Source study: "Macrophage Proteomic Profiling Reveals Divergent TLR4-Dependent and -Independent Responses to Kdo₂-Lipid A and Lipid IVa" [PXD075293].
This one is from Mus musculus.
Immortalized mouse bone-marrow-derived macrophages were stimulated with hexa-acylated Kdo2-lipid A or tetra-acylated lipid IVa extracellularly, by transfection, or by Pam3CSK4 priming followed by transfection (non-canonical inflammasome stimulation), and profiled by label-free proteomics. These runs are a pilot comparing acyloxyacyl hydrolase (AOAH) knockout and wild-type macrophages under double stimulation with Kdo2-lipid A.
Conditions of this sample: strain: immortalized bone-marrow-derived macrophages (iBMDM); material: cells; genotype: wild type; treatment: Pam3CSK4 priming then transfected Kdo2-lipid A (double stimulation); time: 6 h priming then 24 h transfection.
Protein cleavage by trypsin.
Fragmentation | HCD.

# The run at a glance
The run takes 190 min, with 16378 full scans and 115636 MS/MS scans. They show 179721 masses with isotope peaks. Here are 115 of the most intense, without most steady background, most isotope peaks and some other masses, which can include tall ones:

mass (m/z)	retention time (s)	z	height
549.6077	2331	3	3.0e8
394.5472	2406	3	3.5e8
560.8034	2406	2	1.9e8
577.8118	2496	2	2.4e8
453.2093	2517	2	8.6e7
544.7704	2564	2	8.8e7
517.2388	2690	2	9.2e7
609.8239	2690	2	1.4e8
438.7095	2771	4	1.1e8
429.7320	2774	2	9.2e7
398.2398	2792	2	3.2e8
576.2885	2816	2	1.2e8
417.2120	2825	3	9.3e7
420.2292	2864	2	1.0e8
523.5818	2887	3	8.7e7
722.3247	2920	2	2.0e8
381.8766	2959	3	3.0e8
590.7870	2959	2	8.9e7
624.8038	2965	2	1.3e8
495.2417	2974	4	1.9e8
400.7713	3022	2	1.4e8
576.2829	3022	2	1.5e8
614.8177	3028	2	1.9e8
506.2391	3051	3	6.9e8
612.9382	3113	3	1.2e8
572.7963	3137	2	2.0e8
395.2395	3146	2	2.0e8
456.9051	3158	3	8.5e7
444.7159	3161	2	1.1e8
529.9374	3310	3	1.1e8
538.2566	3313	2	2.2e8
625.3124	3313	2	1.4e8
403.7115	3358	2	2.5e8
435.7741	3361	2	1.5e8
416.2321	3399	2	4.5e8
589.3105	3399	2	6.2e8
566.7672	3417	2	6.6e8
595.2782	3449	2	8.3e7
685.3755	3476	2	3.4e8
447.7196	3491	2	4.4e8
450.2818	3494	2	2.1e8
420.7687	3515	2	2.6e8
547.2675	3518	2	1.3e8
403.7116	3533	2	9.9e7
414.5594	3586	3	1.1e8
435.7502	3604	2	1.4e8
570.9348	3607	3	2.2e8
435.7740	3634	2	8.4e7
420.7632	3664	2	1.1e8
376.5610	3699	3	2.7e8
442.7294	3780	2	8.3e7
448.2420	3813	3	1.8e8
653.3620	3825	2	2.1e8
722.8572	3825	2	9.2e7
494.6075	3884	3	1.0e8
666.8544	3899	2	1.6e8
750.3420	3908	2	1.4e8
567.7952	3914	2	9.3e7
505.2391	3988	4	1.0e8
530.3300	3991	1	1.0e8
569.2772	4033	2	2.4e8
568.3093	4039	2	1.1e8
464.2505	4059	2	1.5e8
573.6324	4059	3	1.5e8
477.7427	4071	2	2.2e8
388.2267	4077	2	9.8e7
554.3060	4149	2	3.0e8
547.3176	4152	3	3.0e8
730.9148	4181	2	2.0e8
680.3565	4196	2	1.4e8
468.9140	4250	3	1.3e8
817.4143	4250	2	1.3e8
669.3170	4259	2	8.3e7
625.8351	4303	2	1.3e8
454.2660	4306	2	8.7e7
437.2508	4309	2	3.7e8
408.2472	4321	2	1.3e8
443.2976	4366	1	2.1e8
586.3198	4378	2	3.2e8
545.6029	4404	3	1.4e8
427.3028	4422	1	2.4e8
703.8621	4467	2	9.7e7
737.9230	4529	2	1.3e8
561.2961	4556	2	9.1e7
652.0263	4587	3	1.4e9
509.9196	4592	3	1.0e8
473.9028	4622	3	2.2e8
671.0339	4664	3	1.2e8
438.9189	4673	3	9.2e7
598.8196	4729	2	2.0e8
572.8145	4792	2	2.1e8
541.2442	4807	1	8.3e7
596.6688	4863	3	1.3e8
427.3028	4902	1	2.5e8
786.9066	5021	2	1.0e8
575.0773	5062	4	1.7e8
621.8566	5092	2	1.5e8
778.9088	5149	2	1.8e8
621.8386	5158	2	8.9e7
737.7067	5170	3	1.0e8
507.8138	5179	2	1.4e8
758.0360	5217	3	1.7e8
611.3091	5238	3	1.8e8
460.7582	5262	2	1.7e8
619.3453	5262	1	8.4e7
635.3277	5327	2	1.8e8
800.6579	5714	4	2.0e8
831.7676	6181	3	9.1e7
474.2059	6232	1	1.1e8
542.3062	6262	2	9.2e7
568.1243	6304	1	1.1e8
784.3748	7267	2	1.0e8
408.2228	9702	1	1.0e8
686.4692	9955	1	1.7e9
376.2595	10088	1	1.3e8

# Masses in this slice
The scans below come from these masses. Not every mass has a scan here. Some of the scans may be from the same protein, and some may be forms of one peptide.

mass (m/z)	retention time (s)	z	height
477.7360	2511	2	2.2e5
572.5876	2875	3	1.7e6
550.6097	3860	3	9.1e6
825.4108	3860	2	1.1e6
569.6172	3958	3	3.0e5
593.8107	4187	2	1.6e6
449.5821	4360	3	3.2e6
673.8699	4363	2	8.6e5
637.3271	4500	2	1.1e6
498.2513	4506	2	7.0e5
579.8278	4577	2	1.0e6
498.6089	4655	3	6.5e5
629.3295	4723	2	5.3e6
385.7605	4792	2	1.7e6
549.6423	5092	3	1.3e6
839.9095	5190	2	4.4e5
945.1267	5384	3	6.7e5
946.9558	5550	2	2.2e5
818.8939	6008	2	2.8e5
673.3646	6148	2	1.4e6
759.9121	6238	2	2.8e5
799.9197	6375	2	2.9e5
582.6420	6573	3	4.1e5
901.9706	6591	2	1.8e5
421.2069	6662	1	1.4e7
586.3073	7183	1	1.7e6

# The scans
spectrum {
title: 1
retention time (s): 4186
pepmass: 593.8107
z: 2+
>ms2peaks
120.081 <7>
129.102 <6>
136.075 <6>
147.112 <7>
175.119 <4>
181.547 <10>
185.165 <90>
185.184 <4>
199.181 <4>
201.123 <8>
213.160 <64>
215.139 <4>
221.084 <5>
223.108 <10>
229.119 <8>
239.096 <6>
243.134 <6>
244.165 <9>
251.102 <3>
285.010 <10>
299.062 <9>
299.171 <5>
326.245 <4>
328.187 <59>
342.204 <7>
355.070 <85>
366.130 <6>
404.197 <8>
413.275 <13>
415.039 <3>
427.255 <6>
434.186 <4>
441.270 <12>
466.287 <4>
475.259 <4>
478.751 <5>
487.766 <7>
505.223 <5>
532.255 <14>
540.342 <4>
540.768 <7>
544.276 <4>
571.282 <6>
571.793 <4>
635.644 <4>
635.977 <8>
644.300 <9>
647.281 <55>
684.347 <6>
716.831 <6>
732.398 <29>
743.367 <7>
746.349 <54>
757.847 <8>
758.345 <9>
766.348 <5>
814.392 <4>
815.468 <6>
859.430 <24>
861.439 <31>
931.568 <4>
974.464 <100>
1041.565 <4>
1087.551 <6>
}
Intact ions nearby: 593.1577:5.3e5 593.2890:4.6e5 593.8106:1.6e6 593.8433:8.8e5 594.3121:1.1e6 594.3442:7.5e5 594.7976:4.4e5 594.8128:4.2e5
Assignment: VLDLVDQC(cam)PK 0.99
Source protein: UMP-CMP kinase 2, mitochondrial (Cmpk2, Q3U5Q7)
Annotation:
y8: 974.46
a2: 185.17
b2: 213.16
b3: 328.19
y5: 647.28
y6: 746.35
y7: 859.43
y4: 532.26
a4: 413.28
b4: 441.27
y2: 244.17
internal LD: 229.12
y3: 404.20
internal LD-CO: 201.12
y1: 147.11
internal LDL: 342.20
y9: 1087.55
y1-H2O: 129.10
b5: 540.34
y9 2+: 544.28

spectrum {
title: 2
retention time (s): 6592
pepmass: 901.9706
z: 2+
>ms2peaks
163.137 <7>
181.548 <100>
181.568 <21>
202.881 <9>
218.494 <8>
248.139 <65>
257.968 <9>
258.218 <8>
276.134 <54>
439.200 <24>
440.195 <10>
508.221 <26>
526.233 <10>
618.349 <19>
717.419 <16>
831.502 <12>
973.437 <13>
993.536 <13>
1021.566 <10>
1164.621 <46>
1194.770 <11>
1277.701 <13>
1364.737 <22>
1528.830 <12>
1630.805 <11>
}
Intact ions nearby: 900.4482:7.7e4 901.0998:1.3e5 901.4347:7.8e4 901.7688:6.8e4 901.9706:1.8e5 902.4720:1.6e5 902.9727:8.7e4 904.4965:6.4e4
Assignment: (cam)-AFYSLGNYLVASEIAK 0.35
Source protein: UMP-CMP kinase 2, mitochondrial (Cmpk2, Q3U5Q7), if the peptide is right
Annotation:
a2: 248.14
b2: 276.13
y11: 1164.62
b4-H2O: 508.22
b3: 439.20
y13: 1364.74
y6: 618.35
y7: 717.42
b8: 973.44
y12: 1277.70
b4: 526.23

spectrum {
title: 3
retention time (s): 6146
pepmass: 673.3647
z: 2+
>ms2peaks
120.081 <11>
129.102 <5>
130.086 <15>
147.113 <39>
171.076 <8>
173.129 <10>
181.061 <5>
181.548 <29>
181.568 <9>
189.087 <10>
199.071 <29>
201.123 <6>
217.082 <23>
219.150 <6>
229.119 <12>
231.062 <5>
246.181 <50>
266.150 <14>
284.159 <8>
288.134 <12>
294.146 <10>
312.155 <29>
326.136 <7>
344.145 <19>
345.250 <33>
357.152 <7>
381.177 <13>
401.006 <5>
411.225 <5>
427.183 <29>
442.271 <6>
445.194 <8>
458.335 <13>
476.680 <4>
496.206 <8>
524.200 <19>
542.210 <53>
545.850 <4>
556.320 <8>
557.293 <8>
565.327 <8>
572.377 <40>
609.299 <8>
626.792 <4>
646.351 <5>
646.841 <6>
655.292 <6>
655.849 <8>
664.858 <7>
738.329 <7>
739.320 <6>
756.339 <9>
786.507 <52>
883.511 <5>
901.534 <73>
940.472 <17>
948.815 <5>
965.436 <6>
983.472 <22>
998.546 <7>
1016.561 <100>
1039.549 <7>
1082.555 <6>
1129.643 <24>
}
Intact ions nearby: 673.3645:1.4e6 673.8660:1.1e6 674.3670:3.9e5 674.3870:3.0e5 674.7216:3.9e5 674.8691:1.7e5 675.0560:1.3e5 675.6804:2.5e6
Assignment: ESLDDLTNLVVK 0.99
Source protein: Insulin-degrading enzyme (Ide, Q9JHR7)
Annotation:
y9: 1016.56
y8: 901.53
b5-H2O: 542.21
y7: 786.51
y2: 246.18
y5: 572.38
y1: 147.11
y3: 345.25
b2-H2O: 199.07
b4-H2O: 427.18
b3-H2O: 312.16
y10: 1129.64
b2: 217.08
b9-H2O: 983.47
internal LDD: 344.15
y1-NH3: 130.09
y4: 458.34
internal LD: 229.12
internal SL-CO: 173.13
a2: 189.09
b7-H2O: 756.34
b4: 445.19
y10-H2O 2+: 556.32
y10 2+: 565.33
y9-H2O: 998.55
internal SL: 201.12
b6-H2O: 655.29
y1-H2O: 129.10
internal DD: 231.06

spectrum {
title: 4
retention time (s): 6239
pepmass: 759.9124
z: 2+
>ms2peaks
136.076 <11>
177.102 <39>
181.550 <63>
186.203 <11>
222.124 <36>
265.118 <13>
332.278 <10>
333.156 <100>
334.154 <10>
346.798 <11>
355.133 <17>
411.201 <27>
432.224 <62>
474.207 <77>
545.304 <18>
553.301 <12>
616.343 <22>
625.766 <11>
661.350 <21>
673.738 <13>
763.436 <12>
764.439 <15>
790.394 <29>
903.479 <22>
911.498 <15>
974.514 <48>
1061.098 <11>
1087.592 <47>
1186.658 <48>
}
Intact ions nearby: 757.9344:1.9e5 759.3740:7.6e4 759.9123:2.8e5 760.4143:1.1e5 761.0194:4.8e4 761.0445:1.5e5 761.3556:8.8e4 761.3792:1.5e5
Assignment: (cam)-FQVIAIEGLDATGK 0.40
Source protein: UMP-CMP kinase 2, mitochondrial (Cmpk2, Q3U5Q7), if the peptide is right
Annotation:
b2: 333.16
b3: 432.22
y10: 974.51
y12: 1186.66
y11: 1087.59
a1: 177.10
y8: 790.39
y9: 903.48
b5: 616.34
y7: 661.35
b4: 545.30

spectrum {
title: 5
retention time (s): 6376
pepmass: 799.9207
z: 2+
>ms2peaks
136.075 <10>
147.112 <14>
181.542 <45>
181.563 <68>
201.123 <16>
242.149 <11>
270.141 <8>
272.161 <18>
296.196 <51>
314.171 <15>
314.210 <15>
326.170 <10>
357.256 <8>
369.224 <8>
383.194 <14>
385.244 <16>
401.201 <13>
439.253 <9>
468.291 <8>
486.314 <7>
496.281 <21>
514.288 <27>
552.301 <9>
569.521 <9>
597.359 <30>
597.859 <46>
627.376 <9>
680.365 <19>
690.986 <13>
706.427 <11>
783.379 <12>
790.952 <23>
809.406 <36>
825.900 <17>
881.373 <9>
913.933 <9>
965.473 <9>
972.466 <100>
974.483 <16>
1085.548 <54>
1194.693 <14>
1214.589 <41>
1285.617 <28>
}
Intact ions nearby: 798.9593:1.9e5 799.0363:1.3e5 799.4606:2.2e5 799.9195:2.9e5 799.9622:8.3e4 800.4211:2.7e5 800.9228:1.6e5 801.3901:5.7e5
Assignment: LSLAEIYEQEYLK 0.99
Source protein: U3 small nucleolar ribonucleoprotein protein MPP10 (Mphosph10, Q810V0)
Annotation:
y7: 972.47
y8: 1085.55
b3-H2O: 296.20
y9: 1214.59
y6: 809.41
y10: 1285.62
b5: 514.29
b5-H2O: 496.28
y5: 680.37
internal SLA: 272.16
b2: 201.12
b4: 385.24
internal LAE: 314.17
b3: 314.21
y1: 147.11
internal SLAE: 401.20
Y immonium: 136.08
b6: 627.38
y4: 552.30

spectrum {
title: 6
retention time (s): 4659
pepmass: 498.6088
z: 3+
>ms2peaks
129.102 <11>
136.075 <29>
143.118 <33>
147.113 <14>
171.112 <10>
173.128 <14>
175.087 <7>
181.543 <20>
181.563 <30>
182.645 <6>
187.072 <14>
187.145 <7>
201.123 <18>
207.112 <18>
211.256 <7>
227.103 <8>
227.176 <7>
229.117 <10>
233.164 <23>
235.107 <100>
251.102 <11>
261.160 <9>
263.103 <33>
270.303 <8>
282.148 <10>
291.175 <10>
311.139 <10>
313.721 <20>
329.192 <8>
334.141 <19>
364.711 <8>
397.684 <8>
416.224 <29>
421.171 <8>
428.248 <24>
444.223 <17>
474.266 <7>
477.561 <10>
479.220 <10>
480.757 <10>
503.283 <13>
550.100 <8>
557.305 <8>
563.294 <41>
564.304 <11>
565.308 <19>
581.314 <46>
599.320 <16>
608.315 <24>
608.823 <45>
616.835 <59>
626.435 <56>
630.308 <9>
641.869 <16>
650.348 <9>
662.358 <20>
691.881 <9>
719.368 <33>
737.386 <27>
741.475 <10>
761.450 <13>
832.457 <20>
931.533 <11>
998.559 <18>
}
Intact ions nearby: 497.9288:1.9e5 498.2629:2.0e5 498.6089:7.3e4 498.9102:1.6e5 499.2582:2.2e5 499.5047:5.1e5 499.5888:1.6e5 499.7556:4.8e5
Assignment: KEQLGYIVFSGPR 0.85
Source protein: Insulin-degrading enzyme (Ide, Q9JHR7)
Annotation:
y5: 563.29
b6: 719.37
Y immonium: 136.08
y4: 416.22
b7: 832.46
y6: 662.36
b8: 931.53
y5 2+: 282.15
y3: 329.19

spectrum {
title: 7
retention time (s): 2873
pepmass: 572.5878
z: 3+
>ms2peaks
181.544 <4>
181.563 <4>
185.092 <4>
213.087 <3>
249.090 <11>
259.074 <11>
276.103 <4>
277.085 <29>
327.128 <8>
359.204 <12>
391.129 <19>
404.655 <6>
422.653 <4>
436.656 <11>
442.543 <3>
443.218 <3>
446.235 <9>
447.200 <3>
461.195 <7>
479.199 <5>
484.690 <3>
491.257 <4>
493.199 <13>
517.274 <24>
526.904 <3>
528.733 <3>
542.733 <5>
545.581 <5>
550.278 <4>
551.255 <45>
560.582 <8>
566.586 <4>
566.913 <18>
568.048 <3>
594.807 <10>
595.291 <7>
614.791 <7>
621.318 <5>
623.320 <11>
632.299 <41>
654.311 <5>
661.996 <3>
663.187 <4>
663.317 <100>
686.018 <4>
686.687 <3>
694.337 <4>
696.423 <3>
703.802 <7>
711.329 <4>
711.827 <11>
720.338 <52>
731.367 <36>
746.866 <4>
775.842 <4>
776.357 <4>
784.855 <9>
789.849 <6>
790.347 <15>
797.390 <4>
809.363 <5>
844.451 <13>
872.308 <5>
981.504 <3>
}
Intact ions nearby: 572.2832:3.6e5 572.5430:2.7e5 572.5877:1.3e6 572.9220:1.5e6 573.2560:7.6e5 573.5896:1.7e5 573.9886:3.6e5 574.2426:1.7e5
Assignment: M(ox)ENPSC(cam)HLVDASPSR 0.99
Source protein: UMP-CMP kinase 2, mitochondrial (Cmpk2, Q3U5Q7)
Annotation:
y12 2+: 663.32
y13 2+: 720.34
p-CH4SO 3+: 551.26
y6: 632.30
y7: 731.37
b2: 277.09
y5: 517.27
b3: 391.13
p-NH3 3+: 566.91
b8 2+: 493.20
y8: 844.45
y3: 359.20
a2: 249.09
b2-H2O: 259.07
y13-NH3 2+: 711.83
b7 2+: 436.66
y4: 446.24
y14 2+: 784.86
b3-CH4SO: 327.13
y11 2+: 614.79
b9 2+: 542.73
y12-H2O 2+: 654.31
b7: 872.31
y13-H2O 2+: 711.33
y9 2+: 491.26
p-H2O 3+: 566.59
internal PS: 185.09
internal PSC(cam)HLV: 694.34
y12 3+: 442.54
b2-CH4SO: 213.09
y9: 981.50
b8-NH3 2+: 484.69

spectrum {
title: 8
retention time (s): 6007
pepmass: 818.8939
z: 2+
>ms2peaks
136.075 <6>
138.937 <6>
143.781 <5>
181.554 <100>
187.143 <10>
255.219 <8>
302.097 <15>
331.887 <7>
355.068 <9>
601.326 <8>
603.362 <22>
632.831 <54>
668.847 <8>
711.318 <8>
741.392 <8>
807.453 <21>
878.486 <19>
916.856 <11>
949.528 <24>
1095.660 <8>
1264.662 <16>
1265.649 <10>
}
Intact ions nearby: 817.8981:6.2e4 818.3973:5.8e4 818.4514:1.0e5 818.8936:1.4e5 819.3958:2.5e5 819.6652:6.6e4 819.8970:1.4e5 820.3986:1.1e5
Assignment: ADDAPAM(ox)AAGFPFALR 0.90
Source protein: CCAAT/enhancer-binding protein beta (Cebpb, P28033)
Annotation:
y12 2+: 632.83
y9: 949.53
y5: 603.36
y7: 807.45
y8: 878.49
y12: 1264.66
b3: 302.10

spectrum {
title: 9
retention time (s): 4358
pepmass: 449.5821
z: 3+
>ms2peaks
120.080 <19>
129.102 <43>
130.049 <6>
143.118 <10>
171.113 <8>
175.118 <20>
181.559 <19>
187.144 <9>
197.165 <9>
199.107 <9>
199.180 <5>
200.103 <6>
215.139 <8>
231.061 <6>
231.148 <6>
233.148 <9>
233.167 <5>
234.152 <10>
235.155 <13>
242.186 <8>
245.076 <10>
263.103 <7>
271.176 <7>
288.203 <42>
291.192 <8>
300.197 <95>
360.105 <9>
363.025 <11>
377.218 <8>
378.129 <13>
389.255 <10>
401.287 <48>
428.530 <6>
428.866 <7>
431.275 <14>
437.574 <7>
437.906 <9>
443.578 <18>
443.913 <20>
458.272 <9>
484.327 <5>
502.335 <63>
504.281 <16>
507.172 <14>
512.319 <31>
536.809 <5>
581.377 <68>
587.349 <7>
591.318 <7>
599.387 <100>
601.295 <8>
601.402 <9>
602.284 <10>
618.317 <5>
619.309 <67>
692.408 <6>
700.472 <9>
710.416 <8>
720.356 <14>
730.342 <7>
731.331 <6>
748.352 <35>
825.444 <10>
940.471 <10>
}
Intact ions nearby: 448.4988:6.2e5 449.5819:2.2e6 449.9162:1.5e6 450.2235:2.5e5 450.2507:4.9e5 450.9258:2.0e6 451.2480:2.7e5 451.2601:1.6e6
Assignment: KIFDDEPTIIR 0.99
Source protein: UMP-CMP kinase 2, mitochondrial (Cmpk2, Q3U5Q7)
Annotation:
y5: 599.39
y5 2+: 300.20
y5-H2O: 581.38
b5: 619.31
y4: 502.34
y3: 401.29
y2: 288.20
b6: 748.35
y1: 175.12
p-H2O 3+ 13C: 443.91
F immonium: 120.08
p-H2O 3+: 443.58
b4: 504.28
a6: 720.36
internal FDDE: 507.17
internal FDD: 378.13
b3: 389.26
b5-NH3: 602.28
internal DE: 245.08
y8-H2O: 940.47
y7-H2O: 825.44
internal DDE: 360.11
internal TI-CO: 187.14
internal PT: 199.11
internal TI: 215.14
y5-H2O 2+: 291.19
b2: 242.19
b5-H2O: 601.30
y6-H2O: 710.42
internal PT-CO: 171.11
internal FD: 263.10
a5: 591.32
b6-H2O: 730.34
y2-NH3: 271.18
internal DD: 231.06
b6-NH3: 731.33
y4-H2O: 484.33

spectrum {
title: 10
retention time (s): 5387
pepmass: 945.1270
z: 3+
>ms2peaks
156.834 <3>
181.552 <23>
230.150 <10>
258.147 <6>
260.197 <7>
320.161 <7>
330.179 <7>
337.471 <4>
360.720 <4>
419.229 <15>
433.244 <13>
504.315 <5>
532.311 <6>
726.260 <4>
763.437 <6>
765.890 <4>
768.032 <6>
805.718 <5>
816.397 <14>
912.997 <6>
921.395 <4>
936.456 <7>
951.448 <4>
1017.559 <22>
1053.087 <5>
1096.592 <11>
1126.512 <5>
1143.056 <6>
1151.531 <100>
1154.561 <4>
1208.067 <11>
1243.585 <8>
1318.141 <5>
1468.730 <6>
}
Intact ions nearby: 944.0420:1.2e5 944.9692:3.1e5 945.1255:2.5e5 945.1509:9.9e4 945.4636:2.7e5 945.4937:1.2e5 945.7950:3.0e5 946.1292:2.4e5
Assignment: VTFALPDDEAEDTSPLAVKQESDEVK 0.60
Source protein: U3 small nucleolar ribonucleoprotein protein MPP10 (Mphosph10, Q810V0), if the peptide is right
Annotation:
y21 2+: 1151.53
b4: 419.23
internal TFAL: 433.24
y22 2+: 1208.07
y23 2+: 1243.59
internal TFA: 320.16
b3-H2O: 330.18
b5: 532.31
a5: 504.32
y14 2+: 765.89

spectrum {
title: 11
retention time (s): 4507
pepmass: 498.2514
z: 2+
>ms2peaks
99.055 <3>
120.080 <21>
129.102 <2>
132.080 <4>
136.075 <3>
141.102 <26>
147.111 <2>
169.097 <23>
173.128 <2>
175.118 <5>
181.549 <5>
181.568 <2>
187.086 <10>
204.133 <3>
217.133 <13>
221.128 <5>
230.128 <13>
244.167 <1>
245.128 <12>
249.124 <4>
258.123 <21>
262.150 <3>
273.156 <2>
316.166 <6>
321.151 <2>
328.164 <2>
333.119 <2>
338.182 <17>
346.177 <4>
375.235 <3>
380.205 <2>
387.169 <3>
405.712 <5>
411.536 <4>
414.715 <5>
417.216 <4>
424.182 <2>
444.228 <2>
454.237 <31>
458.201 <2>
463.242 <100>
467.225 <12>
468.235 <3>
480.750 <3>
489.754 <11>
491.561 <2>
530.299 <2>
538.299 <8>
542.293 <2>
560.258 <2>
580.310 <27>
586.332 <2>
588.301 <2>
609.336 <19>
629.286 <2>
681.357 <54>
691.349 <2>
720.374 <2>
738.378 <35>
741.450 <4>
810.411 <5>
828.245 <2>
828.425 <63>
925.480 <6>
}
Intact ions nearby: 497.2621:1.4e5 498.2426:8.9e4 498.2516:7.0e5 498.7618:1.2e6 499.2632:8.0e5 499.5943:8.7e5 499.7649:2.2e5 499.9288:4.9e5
Assignment: AWEAYLSR 0.99
Source protein: Uridine 5'-monophosphate synthase (Umps, P13439)
Annotation:
y6: 738.38
b2: 258.12
y5: 609.34
a2: 230.13
y2-NH3: 245.13
y4: 538.30
y1: 175.12
y2: 262.15
b3: 387.17
Y immonium: 136.08
y3: 375.24
y6-H2O: 720.37
b4: 458.20

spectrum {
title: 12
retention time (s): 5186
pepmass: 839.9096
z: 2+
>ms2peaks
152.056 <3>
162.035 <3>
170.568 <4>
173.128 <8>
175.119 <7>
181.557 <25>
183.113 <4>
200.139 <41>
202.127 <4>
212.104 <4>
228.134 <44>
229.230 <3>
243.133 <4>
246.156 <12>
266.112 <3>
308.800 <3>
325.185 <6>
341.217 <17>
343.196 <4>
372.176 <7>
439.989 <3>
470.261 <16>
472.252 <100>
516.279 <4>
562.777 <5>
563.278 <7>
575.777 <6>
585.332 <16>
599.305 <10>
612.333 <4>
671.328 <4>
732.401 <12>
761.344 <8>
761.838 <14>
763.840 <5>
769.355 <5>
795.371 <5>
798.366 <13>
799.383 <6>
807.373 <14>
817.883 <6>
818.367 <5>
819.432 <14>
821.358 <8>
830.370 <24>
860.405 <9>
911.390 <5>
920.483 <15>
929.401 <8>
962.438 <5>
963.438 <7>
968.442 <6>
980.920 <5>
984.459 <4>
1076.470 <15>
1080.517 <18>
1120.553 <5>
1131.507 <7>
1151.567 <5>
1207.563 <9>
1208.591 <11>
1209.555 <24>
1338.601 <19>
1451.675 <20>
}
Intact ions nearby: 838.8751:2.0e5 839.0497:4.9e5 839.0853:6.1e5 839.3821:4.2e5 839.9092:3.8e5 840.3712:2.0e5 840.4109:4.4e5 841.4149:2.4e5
Assignment: (cam)-AVLEEC(cam)TSFIPEAR 0.70
Source protein: UMP-CMP kinase 2, mitochondrial (Cmpk2, Q3U5Q7), if the peptide is right
Annotation:
y4: 472.25
b2: 228.13
a2: 200.14
y10: 1209.56
y12: 1451.68
y11: 1338.60
y9: 1080.52
b3: 341.22
y5: 585.33
b4: 470.26
y8: 920.48
b9-H2O: 1076.47
y7: 819.43
y2: 246.16
y6: 732.40
b5: 599.31
b10: 1207.56
b8-H2O: 929.40
y1: 175.12
internal LEE: 372.18
internal LE: 243.13

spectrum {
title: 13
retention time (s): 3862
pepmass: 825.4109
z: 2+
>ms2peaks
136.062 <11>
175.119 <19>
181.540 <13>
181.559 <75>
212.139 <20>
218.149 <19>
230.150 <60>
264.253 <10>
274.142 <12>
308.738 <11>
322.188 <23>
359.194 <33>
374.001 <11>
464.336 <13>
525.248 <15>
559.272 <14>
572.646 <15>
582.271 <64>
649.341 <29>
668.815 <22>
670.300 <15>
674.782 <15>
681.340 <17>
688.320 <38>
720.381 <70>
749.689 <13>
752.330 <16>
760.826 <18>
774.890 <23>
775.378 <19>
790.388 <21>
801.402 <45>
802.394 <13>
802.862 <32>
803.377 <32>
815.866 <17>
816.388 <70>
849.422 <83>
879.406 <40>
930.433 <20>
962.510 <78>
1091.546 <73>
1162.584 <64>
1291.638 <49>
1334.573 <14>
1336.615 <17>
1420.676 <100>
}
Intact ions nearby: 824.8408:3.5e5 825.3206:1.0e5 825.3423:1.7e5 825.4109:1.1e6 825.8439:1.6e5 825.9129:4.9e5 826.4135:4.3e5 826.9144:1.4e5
Assignment: TKEEAELEANNVFR 0.99
Source protein: UMP-CMP kinase 2, mitochondrial (Cmpk2, Q3U5Q7)
Annotation:
y12: 1420.68
y7: 849.42
y8: 962.51
y9: 1091.55
y6: 720.38
y10: 1162.58
b2: 230.15
y11: 1291.64
b7: 801.40
b6: 688.32
b3: 359.19
y5: 649.34
y2: 322.19
y13 2+: 774.89
b8: 930.43
b2-H2O: 212.14
y1: 175.12
b6-H2O: 670.30
b5: 559.27

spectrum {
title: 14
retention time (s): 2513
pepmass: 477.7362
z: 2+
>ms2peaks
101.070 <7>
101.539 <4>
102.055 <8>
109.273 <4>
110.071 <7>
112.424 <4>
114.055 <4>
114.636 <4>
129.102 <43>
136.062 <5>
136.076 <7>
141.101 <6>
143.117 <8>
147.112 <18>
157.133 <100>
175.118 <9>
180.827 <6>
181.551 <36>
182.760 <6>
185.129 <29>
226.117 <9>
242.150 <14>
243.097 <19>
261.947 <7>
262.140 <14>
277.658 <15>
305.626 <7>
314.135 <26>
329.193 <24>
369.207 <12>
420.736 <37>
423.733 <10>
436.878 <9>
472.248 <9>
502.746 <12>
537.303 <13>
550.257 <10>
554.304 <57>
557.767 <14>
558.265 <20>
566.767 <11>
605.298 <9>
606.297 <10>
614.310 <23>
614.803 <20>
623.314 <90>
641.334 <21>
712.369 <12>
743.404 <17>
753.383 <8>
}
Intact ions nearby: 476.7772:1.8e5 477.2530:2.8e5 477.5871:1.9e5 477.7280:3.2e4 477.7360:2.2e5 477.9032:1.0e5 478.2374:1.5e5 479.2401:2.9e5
Assignment: (ac)-AEASPQPGR 0.99
Source protein: E3 ubiquitin-protein ligase RNF126 (Rnf126, Q91YL2)
Annotation:
y5: 554.30
b3: 314.14
y3: 329.19
y6: 641.33
b2: 243.10
y5 2+: 277.66
y7: 712.37
y1: 175.12
E immonium: 102.06
Q immonium: 101.07
b1: 114.06

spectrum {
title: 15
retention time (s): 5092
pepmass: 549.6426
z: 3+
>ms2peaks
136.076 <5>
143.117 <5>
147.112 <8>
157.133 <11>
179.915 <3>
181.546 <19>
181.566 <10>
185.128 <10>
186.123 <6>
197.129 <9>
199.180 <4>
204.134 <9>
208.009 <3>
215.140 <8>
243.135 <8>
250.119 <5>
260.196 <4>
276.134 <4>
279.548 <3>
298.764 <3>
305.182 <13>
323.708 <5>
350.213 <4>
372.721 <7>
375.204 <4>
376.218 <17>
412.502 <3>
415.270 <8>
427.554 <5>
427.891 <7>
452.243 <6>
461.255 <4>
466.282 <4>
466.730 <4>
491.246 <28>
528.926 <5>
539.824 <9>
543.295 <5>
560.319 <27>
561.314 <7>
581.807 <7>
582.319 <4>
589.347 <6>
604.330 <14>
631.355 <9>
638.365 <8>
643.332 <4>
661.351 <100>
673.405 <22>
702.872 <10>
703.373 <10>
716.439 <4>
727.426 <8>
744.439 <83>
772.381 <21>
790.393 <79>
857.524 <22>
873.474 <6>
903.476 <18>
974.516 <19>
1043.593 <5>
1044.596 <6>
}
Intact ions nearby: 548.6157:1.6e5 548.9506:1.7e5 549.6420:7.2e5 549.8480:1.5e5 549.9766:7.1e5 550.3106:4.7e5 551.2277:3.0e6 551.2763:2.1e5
Assignment: GKFQVIAIEGLDATGK 0.99
Source protein: UMP-CMP kinase 2, mitochondrial (Cmpk2, Q3U5Q7)
Annotation:
y7: 661.35
b7: 744.44
y8: 790.39
y5: 491.25
b5: 560.32
b8: 857.52
b6: 673.41
y8-H2O: 772.38
y10: 974.52
y9: 903.48
y4: 376.22
y6: 604.33
y3: 305.18
internal IA-CO: 157.13
internal IA: 185.13
y2: 204.13
internal IE: 243.14
y1: 147.11
internal IE-CO: 215.14
b7 2+: 372.72
b2: 186.12
y9 2+: 452.24
b10 13C: 1044.60
b5-NH3: 543.30
b10: 1043.59
internal FQV: 375.20
internal FQ: 276.13
b4: 461.26

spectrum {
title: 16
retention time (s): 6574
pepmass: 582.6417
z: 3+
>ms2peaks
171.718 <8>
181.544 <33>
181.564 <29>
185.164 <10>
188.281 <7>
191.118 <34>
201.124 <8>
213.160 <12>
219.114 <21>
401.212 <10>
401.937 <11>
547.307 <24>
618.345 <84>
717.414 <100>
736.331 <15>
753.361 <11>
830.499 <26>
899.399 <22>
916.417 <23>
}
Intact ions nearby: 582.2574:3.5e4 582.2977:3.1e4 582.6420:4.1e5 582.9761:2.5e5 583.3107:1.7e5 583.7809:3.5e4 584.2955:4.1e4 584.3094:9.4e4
Assignment: AFYSLGNYLVASEIAK 0.90
Source protein: UMP-CMP kinase 2, mitochondrial (Cmpk2, Q3U5Q7)
Annotation:
y7: 717.41
y6: 618.35
a2: 191.12
y8: 830.50
y5: 547.31
b8: 916.42
b8-NH3: 899.40
b2: 219.11
b7-NH3: 736.33
internal LV: 213.16
b7: 753.36
internal LV-CO: 185.16
y2-NH3: 201.12

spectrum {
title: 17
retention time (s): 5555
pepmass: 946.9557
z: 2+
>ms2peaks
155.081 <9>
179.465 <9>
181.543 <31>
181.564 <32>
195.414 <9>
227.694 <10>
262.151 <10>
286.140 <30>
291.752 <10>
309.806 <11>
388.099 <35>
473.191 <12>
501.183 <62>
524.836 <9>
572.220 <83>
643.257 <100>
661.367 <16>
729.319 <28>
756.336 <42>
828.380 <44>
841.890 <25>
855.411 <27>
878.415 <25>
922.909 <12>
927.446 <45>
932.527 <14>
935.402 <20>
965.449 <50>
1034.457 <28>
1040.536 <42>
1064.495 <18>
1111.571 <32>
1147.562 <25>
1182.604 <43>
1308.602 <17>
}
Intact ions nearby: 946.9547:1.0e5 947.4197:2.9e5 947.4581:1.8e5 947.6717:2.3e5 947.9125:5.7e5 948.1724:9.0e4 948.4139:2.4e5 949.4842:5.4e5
Assignment: DGLVSLDEVSGC(cam)GTLQSR 0.90
Source protein: Sphingosine kinase 2 (Sphk2, Q9JIA7)
Annotation:
y9: 965.45
b3: 286.14
y8: 878.42
y12: 1308.60
y6: 661.37
y2: 262.15

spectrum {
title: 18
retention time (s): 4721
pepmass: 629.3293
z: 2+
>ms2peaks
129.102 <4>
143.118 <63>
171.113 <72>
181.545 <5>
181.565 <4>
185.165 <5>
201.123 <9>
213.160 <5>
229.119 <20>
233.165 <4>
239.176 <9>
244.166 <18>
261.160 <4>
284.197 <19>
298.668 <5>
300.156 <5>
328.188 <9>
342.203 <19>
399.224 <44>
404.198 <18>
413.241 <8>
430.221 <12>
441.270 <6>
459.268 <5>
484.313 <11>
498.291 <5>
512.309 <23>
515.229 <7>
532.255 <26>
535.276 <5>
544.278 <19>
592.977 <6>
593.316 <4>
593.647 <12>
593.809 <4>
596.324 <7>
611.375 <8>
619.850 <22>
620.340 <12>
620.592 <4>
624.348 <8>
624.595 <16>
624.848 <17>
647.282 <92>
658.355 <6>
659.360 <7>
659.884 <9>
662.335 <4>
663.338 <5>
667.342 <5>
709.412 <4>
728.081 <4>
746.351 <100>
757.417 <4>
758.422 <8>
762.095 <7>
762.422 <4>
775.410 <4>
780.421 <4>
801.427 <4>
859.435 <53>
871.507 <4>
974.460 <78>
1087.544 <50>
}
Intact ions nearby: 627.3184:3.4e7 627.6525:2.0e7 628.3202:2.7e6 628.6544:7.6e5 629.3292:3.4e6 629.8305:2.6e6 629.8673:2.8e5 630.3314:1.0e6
Relative to scan 1, this peptide measures about 71.04 Da heavier. Shared peaks include that scan's y3, y4, y5, y6, y7, y8, y9 and y9 2+. Shifted by that mass: that scan's b2 to 284.20 (b3 here), b3 to 399.22 (b4 here), b4 to 512.31 (b5 here), b5 to 611.38 (b6 here).
Assignment: AVLDLVDQC(cam)PK 0.99
Source protein: UMP-CMP kinase 2, mitochondrial (Cmpk2, Q3U5Q7)
Annotation:
y6: 746.35
y5: 647.28
y8: 974.46
b2: 171.11
a2: 143.12
y7: 859.44
y9: 1087.54
b4: 399.22
y4: 532.26
b5: 512.31
internal LD: 229.12
b3: 284.20
y9 2+: 544.28
internal LDL: 342.20
y2: 244.17
y3: 404.20
y7 2+: 430.22
a5: 484.31
internal VLD: 328.19
internal LD-CO: 201.12
b6: 611.38
y4-NH3: 515.23
internal VLDL: 441.27
internal VL-CO: 185.17
internal VL: 213.16
y9-H2O 2+: 535.28
y10 2+: 593.81
y1-H2O: 129.10

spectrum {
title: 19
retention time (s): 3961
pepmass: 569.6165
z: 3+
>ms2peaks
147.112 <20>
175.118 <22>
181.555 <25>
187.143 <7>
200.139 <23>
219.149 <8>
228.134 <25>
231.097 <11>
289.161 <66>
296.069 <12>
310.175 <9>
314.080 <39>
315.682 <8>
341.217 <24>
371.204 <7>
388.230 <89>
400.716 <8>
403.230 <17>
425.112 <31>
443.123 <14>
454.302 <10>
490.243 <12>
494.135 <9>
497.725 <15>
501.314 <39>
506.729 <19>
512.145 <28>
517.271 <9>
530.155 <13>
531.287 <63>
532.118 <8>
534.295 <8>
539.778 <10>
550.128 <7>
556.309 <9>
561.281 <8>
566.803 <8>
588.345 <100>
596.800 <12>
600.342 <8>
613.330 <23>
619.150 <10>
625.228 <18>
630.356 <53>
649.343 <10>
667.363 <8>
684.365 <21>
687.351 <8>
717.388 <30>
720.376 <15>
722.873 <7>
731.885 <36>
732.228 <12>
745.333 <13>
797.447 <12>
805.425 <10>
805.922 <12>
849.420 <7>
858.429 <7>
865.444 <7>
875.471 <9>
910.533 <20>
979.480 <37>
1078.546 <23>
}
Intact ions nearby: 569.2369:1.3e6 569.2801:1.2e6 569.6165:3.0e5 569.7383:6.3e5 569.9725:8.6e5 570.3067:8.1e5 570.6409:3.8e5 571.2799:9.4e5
Assignment: TK(cam)EEAELEANNVFR 0.10; TKEEAE(cam)LEANNVFR 0.05; (cam)-TKEEAELEANNVFR 0.05; TKE(cam)EAELEANNVFR 0.05
Same sequence; the site is what is uncertain.
Source protein: UMP-CMP kinase 2, mitochondrial (Cmpk2, Q3U5Q7), if the peptide is right
Annotation under the best match:
y1: 175.12
y6: 720.38
b6: 745.33
y5: 649.34
y7: 849.42

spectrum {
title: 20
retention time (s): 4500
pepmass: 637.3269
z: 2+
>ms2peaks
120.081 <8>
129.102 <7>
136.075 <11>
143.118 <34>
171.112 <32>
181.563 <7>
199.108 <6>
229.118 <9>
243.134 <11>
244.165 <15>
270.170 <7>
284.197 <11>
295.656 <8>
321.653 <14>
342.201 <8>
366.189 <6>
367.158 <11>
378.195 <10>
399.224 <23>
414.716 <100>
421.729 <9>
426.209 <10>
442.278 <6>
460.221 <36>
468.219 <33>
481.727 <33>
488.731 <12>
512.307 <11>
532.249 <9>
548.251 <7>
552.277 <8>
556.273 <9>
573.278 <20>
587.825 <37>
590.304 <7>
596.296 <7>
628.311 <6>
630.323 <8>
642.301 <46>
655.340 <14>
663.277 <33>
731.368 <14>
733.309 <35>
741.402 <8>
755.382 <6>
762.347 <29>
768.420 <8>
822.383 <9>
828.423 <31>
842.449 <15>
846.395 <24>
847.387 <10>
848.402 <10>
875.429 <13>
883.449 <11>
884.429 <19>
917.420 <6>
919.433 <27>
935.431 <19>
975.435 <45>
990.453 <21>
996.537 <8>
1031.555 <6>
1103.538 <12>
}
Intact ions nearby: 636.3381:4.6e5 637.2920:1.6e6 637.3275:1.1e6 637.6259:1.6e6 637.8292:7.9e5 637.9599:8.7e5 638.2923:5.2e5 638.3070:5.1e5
Against scan 18, the neutral mass is about 16.00 Da heavier. The peaks in common include that scan's b2, b3, b4 and b5. Shifted by that mass: that scan's y4 to 548.25, y5 to 663.28, y6 to 762.35, y7 to 875.43, y8 to 990.45.
Assignment: AVLDLVDQC(cam)P(ox)K 0.50
Source protein: UMP-CMP kinase 2, mitochondrial (Cmpk2, Q3U5Q7), if the peptide is right
Annotation:
a2: 143.12
y5: 663.28
b2: 171.11
y6: 762.35
b4: 399.22
y8: 990.45
y7: 875.43
y9: 1103.54
b3: 284.20
b5: 512.31
y2-NH3: 243.13
y9 2+: 552.28
internal LDL: 342.20
y4: 548.25
y1-H2O: 129.10

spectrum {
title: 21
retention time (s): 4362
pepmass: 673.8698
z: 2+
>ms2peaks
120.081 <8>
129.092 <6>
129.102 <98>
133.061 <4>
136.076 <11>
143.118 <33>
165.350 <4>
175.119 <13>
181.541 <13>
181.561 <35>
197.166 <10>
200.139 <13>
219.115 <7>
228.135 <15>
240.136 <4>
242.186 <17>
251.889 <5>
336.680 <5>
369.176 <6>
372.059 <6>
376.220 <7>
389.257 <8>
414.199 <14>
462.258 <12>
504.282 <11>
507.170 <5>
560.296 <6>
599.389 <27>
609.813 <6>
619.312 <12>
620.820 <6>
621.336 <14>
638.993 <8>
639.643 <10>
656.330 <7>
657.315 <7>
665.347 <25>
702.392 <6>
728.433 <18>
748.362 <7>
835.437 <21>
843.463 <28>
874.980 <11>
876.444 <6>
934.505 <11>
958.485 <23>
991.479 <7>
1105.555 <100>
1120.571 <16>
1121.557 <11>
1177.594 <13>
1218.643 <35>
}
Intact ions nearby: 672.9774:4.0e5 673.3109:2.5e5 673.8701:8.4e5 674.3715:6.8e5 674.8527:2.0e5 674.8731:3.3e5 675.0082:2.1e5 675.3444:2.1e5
Same neutral mass as scan 9, in a different charge state and at about the same time. The peaks in common include scan 9's b2, b3, b4, b5, b6, y1 and y5.
Assignment: KIFDDEPTIIR 0.99
Source protein: UMP-CMP kinase 2, mitochondrial (Cmpk2, Q3U5Q7)
Annotation:
y9: 1105.56
y10: 1218.64
y7: 843.46
y5: 599.39
p-NH3 2+: 665.35
y8: 958.49
y6: 728.43
b2: 242.19
b7-H2O 2+: 414.20
y1: 175.12
b5: 619.31
b4: 504.28
F immonium: 120.08
b3: 389.26
b6: 748.36
internal FDDE: 507.17

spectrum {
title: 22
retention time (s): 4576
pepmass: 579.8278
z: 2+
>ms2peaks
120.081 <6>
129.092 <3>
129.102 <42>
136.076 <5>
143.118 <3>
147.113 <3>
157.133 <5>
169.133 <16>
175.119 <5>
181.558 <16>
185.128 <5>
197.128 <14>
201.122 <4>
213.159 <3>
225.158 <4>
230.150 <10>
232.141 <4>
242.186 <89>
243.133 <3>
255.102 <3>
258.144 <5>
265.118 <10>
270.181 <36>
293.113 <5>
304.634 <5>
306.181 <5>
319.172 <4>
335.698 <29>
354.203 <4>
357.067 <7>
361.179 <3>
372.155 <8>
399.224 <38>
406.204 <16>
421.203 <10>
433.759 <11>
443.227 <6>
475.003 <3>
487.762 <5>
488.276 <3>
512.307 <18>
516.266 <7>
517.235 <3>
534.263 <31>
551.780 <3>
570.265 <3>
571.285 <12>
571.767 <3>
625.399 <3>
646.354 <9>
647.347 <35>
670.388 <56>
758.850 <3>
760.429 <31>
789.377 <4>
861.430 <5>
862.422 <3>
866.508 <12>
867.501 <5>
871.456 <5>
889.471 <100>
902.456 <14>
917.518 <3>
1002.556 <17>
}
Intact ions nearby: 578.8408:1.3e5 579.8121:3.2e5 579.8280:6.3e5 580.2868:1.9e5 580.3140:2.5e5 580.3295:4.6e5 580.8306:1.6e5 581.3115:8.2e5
Assignment: (cam)-VLELIQSSGR 0.85
Source protein: UMP-CMP kinase 2, mitochondrial (Cmpk2, Q3U5Q7)
Annotation:
y8: 889.47
a2: 242.19
a1: 129.10
b3: 399.22
b2: 270.18
y6: 647.35
y5: 534.26
y7: 760.43
b4: 512.31
y9: 1002.56
y4: 406.20
y8-H2O: 871.46
y1: 175.12
y2: 232.14
y3: 319.17
internal LE: 243.13
y5-NH3: 517.24

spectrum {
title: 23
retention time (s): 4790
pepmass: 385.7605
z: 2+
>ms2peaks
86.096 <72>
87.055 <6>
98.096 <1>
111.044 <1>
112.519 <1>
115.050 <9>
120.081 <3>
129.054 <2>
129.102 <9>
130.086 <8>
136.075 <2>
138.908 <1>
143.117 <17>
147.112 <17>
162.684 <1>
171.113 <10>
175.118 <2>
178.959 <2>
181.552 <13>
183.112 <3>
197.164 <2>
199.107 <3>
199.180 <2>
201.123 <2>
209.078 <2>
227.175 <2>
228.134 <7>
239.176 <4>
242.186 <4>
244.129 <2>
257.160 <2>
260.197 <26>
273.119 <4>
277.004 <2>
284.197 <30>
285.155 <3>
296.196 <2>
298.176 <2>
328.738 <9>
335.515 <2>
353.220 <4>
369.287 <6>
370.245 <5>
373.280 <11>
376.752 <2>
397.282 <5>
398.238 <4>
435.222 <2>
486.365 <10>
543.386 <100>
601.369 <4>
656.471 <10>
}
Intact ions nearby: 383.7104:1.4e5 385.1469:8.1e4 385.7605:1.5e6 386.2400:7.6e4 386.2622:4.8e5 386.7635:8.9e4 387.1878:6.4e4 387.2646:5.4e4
Assignment: GGLGLILK 0.99
Source protein: 26S proteasome non-ATPase regulatory subunit 10 (Psmd10, Q9Z2X2)
Annotation:
y5: 543.39
L/I immonium: 86.10
internal LGL: 284.20
y2: 260.20
internal GL-CO: 143.12
y1: 147.11
y3: 373.28
y6: 656.47
y4: 486.37
internal GL: 171.11
y6 2+: 328.74
y1-H2O: 129.10
b2: 115.05
y1-NH3: 130.09
b3: 228.13
a2: 87.06
internal LGLI: 397.28
a5: 370.25
y2-H2O: 242.19
b5: 398.24
b4: 285.16
p-H2O 2+: 376.75
internal LI-CO: 199.18
a4: 257.16
internal LI: 227.18

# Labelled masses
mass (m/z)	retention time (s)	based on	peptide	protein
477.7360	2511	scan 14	(ac)-AEASPQPGR	Rnf126
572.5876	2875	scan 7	M(ox)ENPSC(cam)HLVDASPSR	Cmpk2
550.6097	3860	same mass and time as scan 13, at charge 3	TKEEAELEANNVFR	Cmpk2
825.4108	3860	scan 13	TKEEAELEANNVFR	Cmpk2
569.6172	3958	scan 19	TK(cam)EEAELEANNVFR (only a guess)	Cmpk2, if the peptide is right
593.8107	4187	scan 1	VLDLVDQC(cam)PK	Cmpk2
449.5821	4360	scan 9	KIFDDEPTIIR	Cmpk2
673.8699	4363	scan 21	KIFDDEPTIIR	Cmpk2
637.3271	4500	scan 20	AVLDLVDQC(cam)P(ox)K (uncertain)	Cmpk2, if the peptide is right
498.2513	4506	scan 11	AWEAYLSR	Umps
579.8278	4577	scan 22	(cam)-VLELIQSSGR	Cmpk2
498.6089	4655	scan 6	KEQLGYIVFSGPR	Ide
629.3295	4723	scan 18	AVLDLVDQC(cam)PK	Cmpk2
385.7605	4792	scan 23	GGLGLILK	Psmd10
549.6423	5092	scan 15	GKFQVIAIEGLDATGK	Cmpk2
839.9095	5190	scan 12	(cam)-AVLEEC(cam)TSFIPEAR (uncertain)	Cmpk2, if the peptide is right
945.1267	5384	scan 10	VTFALPDDEAEDTSPLAVKQESDEVK (uncertain)	Mphosph10, if the peptide is right
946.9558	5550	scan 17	DGLVSLDEVSGC(cam)GTLQSR	Sphk2
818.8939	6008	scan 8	ADDAPAM(ox)AAGFPFALR	Cebpb
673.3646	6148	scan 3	ESLDDLTNLVVK	Ide
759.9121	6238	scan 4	(cam)-FQVIAIEGLDATGK (only a guess)	Cmpk2, if the peptide is right
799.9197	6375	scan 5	LSLAEIYEQEYLK	Mphosph10
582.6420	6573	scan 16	AFYSLGNYLVASEIAK	Cmpk2
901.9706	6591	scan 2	(cam)-AFYSLGNYLVASEIAK (only a guess)	Cmpk2, if the peptide is right
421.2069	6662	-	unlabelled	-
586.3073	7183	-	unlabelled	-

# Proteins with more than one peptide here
- Scans 1, 7, 9, 13, 15, 16, 18, 21 and 22: 8 peptides of UMP-CMP kinase 2, mitochondrial (Cmpk2, Q3U5Q7). These scans cover residues 235-245, 250-265, 293-303, 305-320, 394-407, 417-431 and 438-447 of its 447 residues. Scans 2, 4, 12, 19 and 20 may belong here too.
- Scans 3 and 6: 2 peptides of Insulin-degrading enzyme (Ide, Q9JHR7). These scans cover residues 262-273 and 826-838 of its 1019 residues.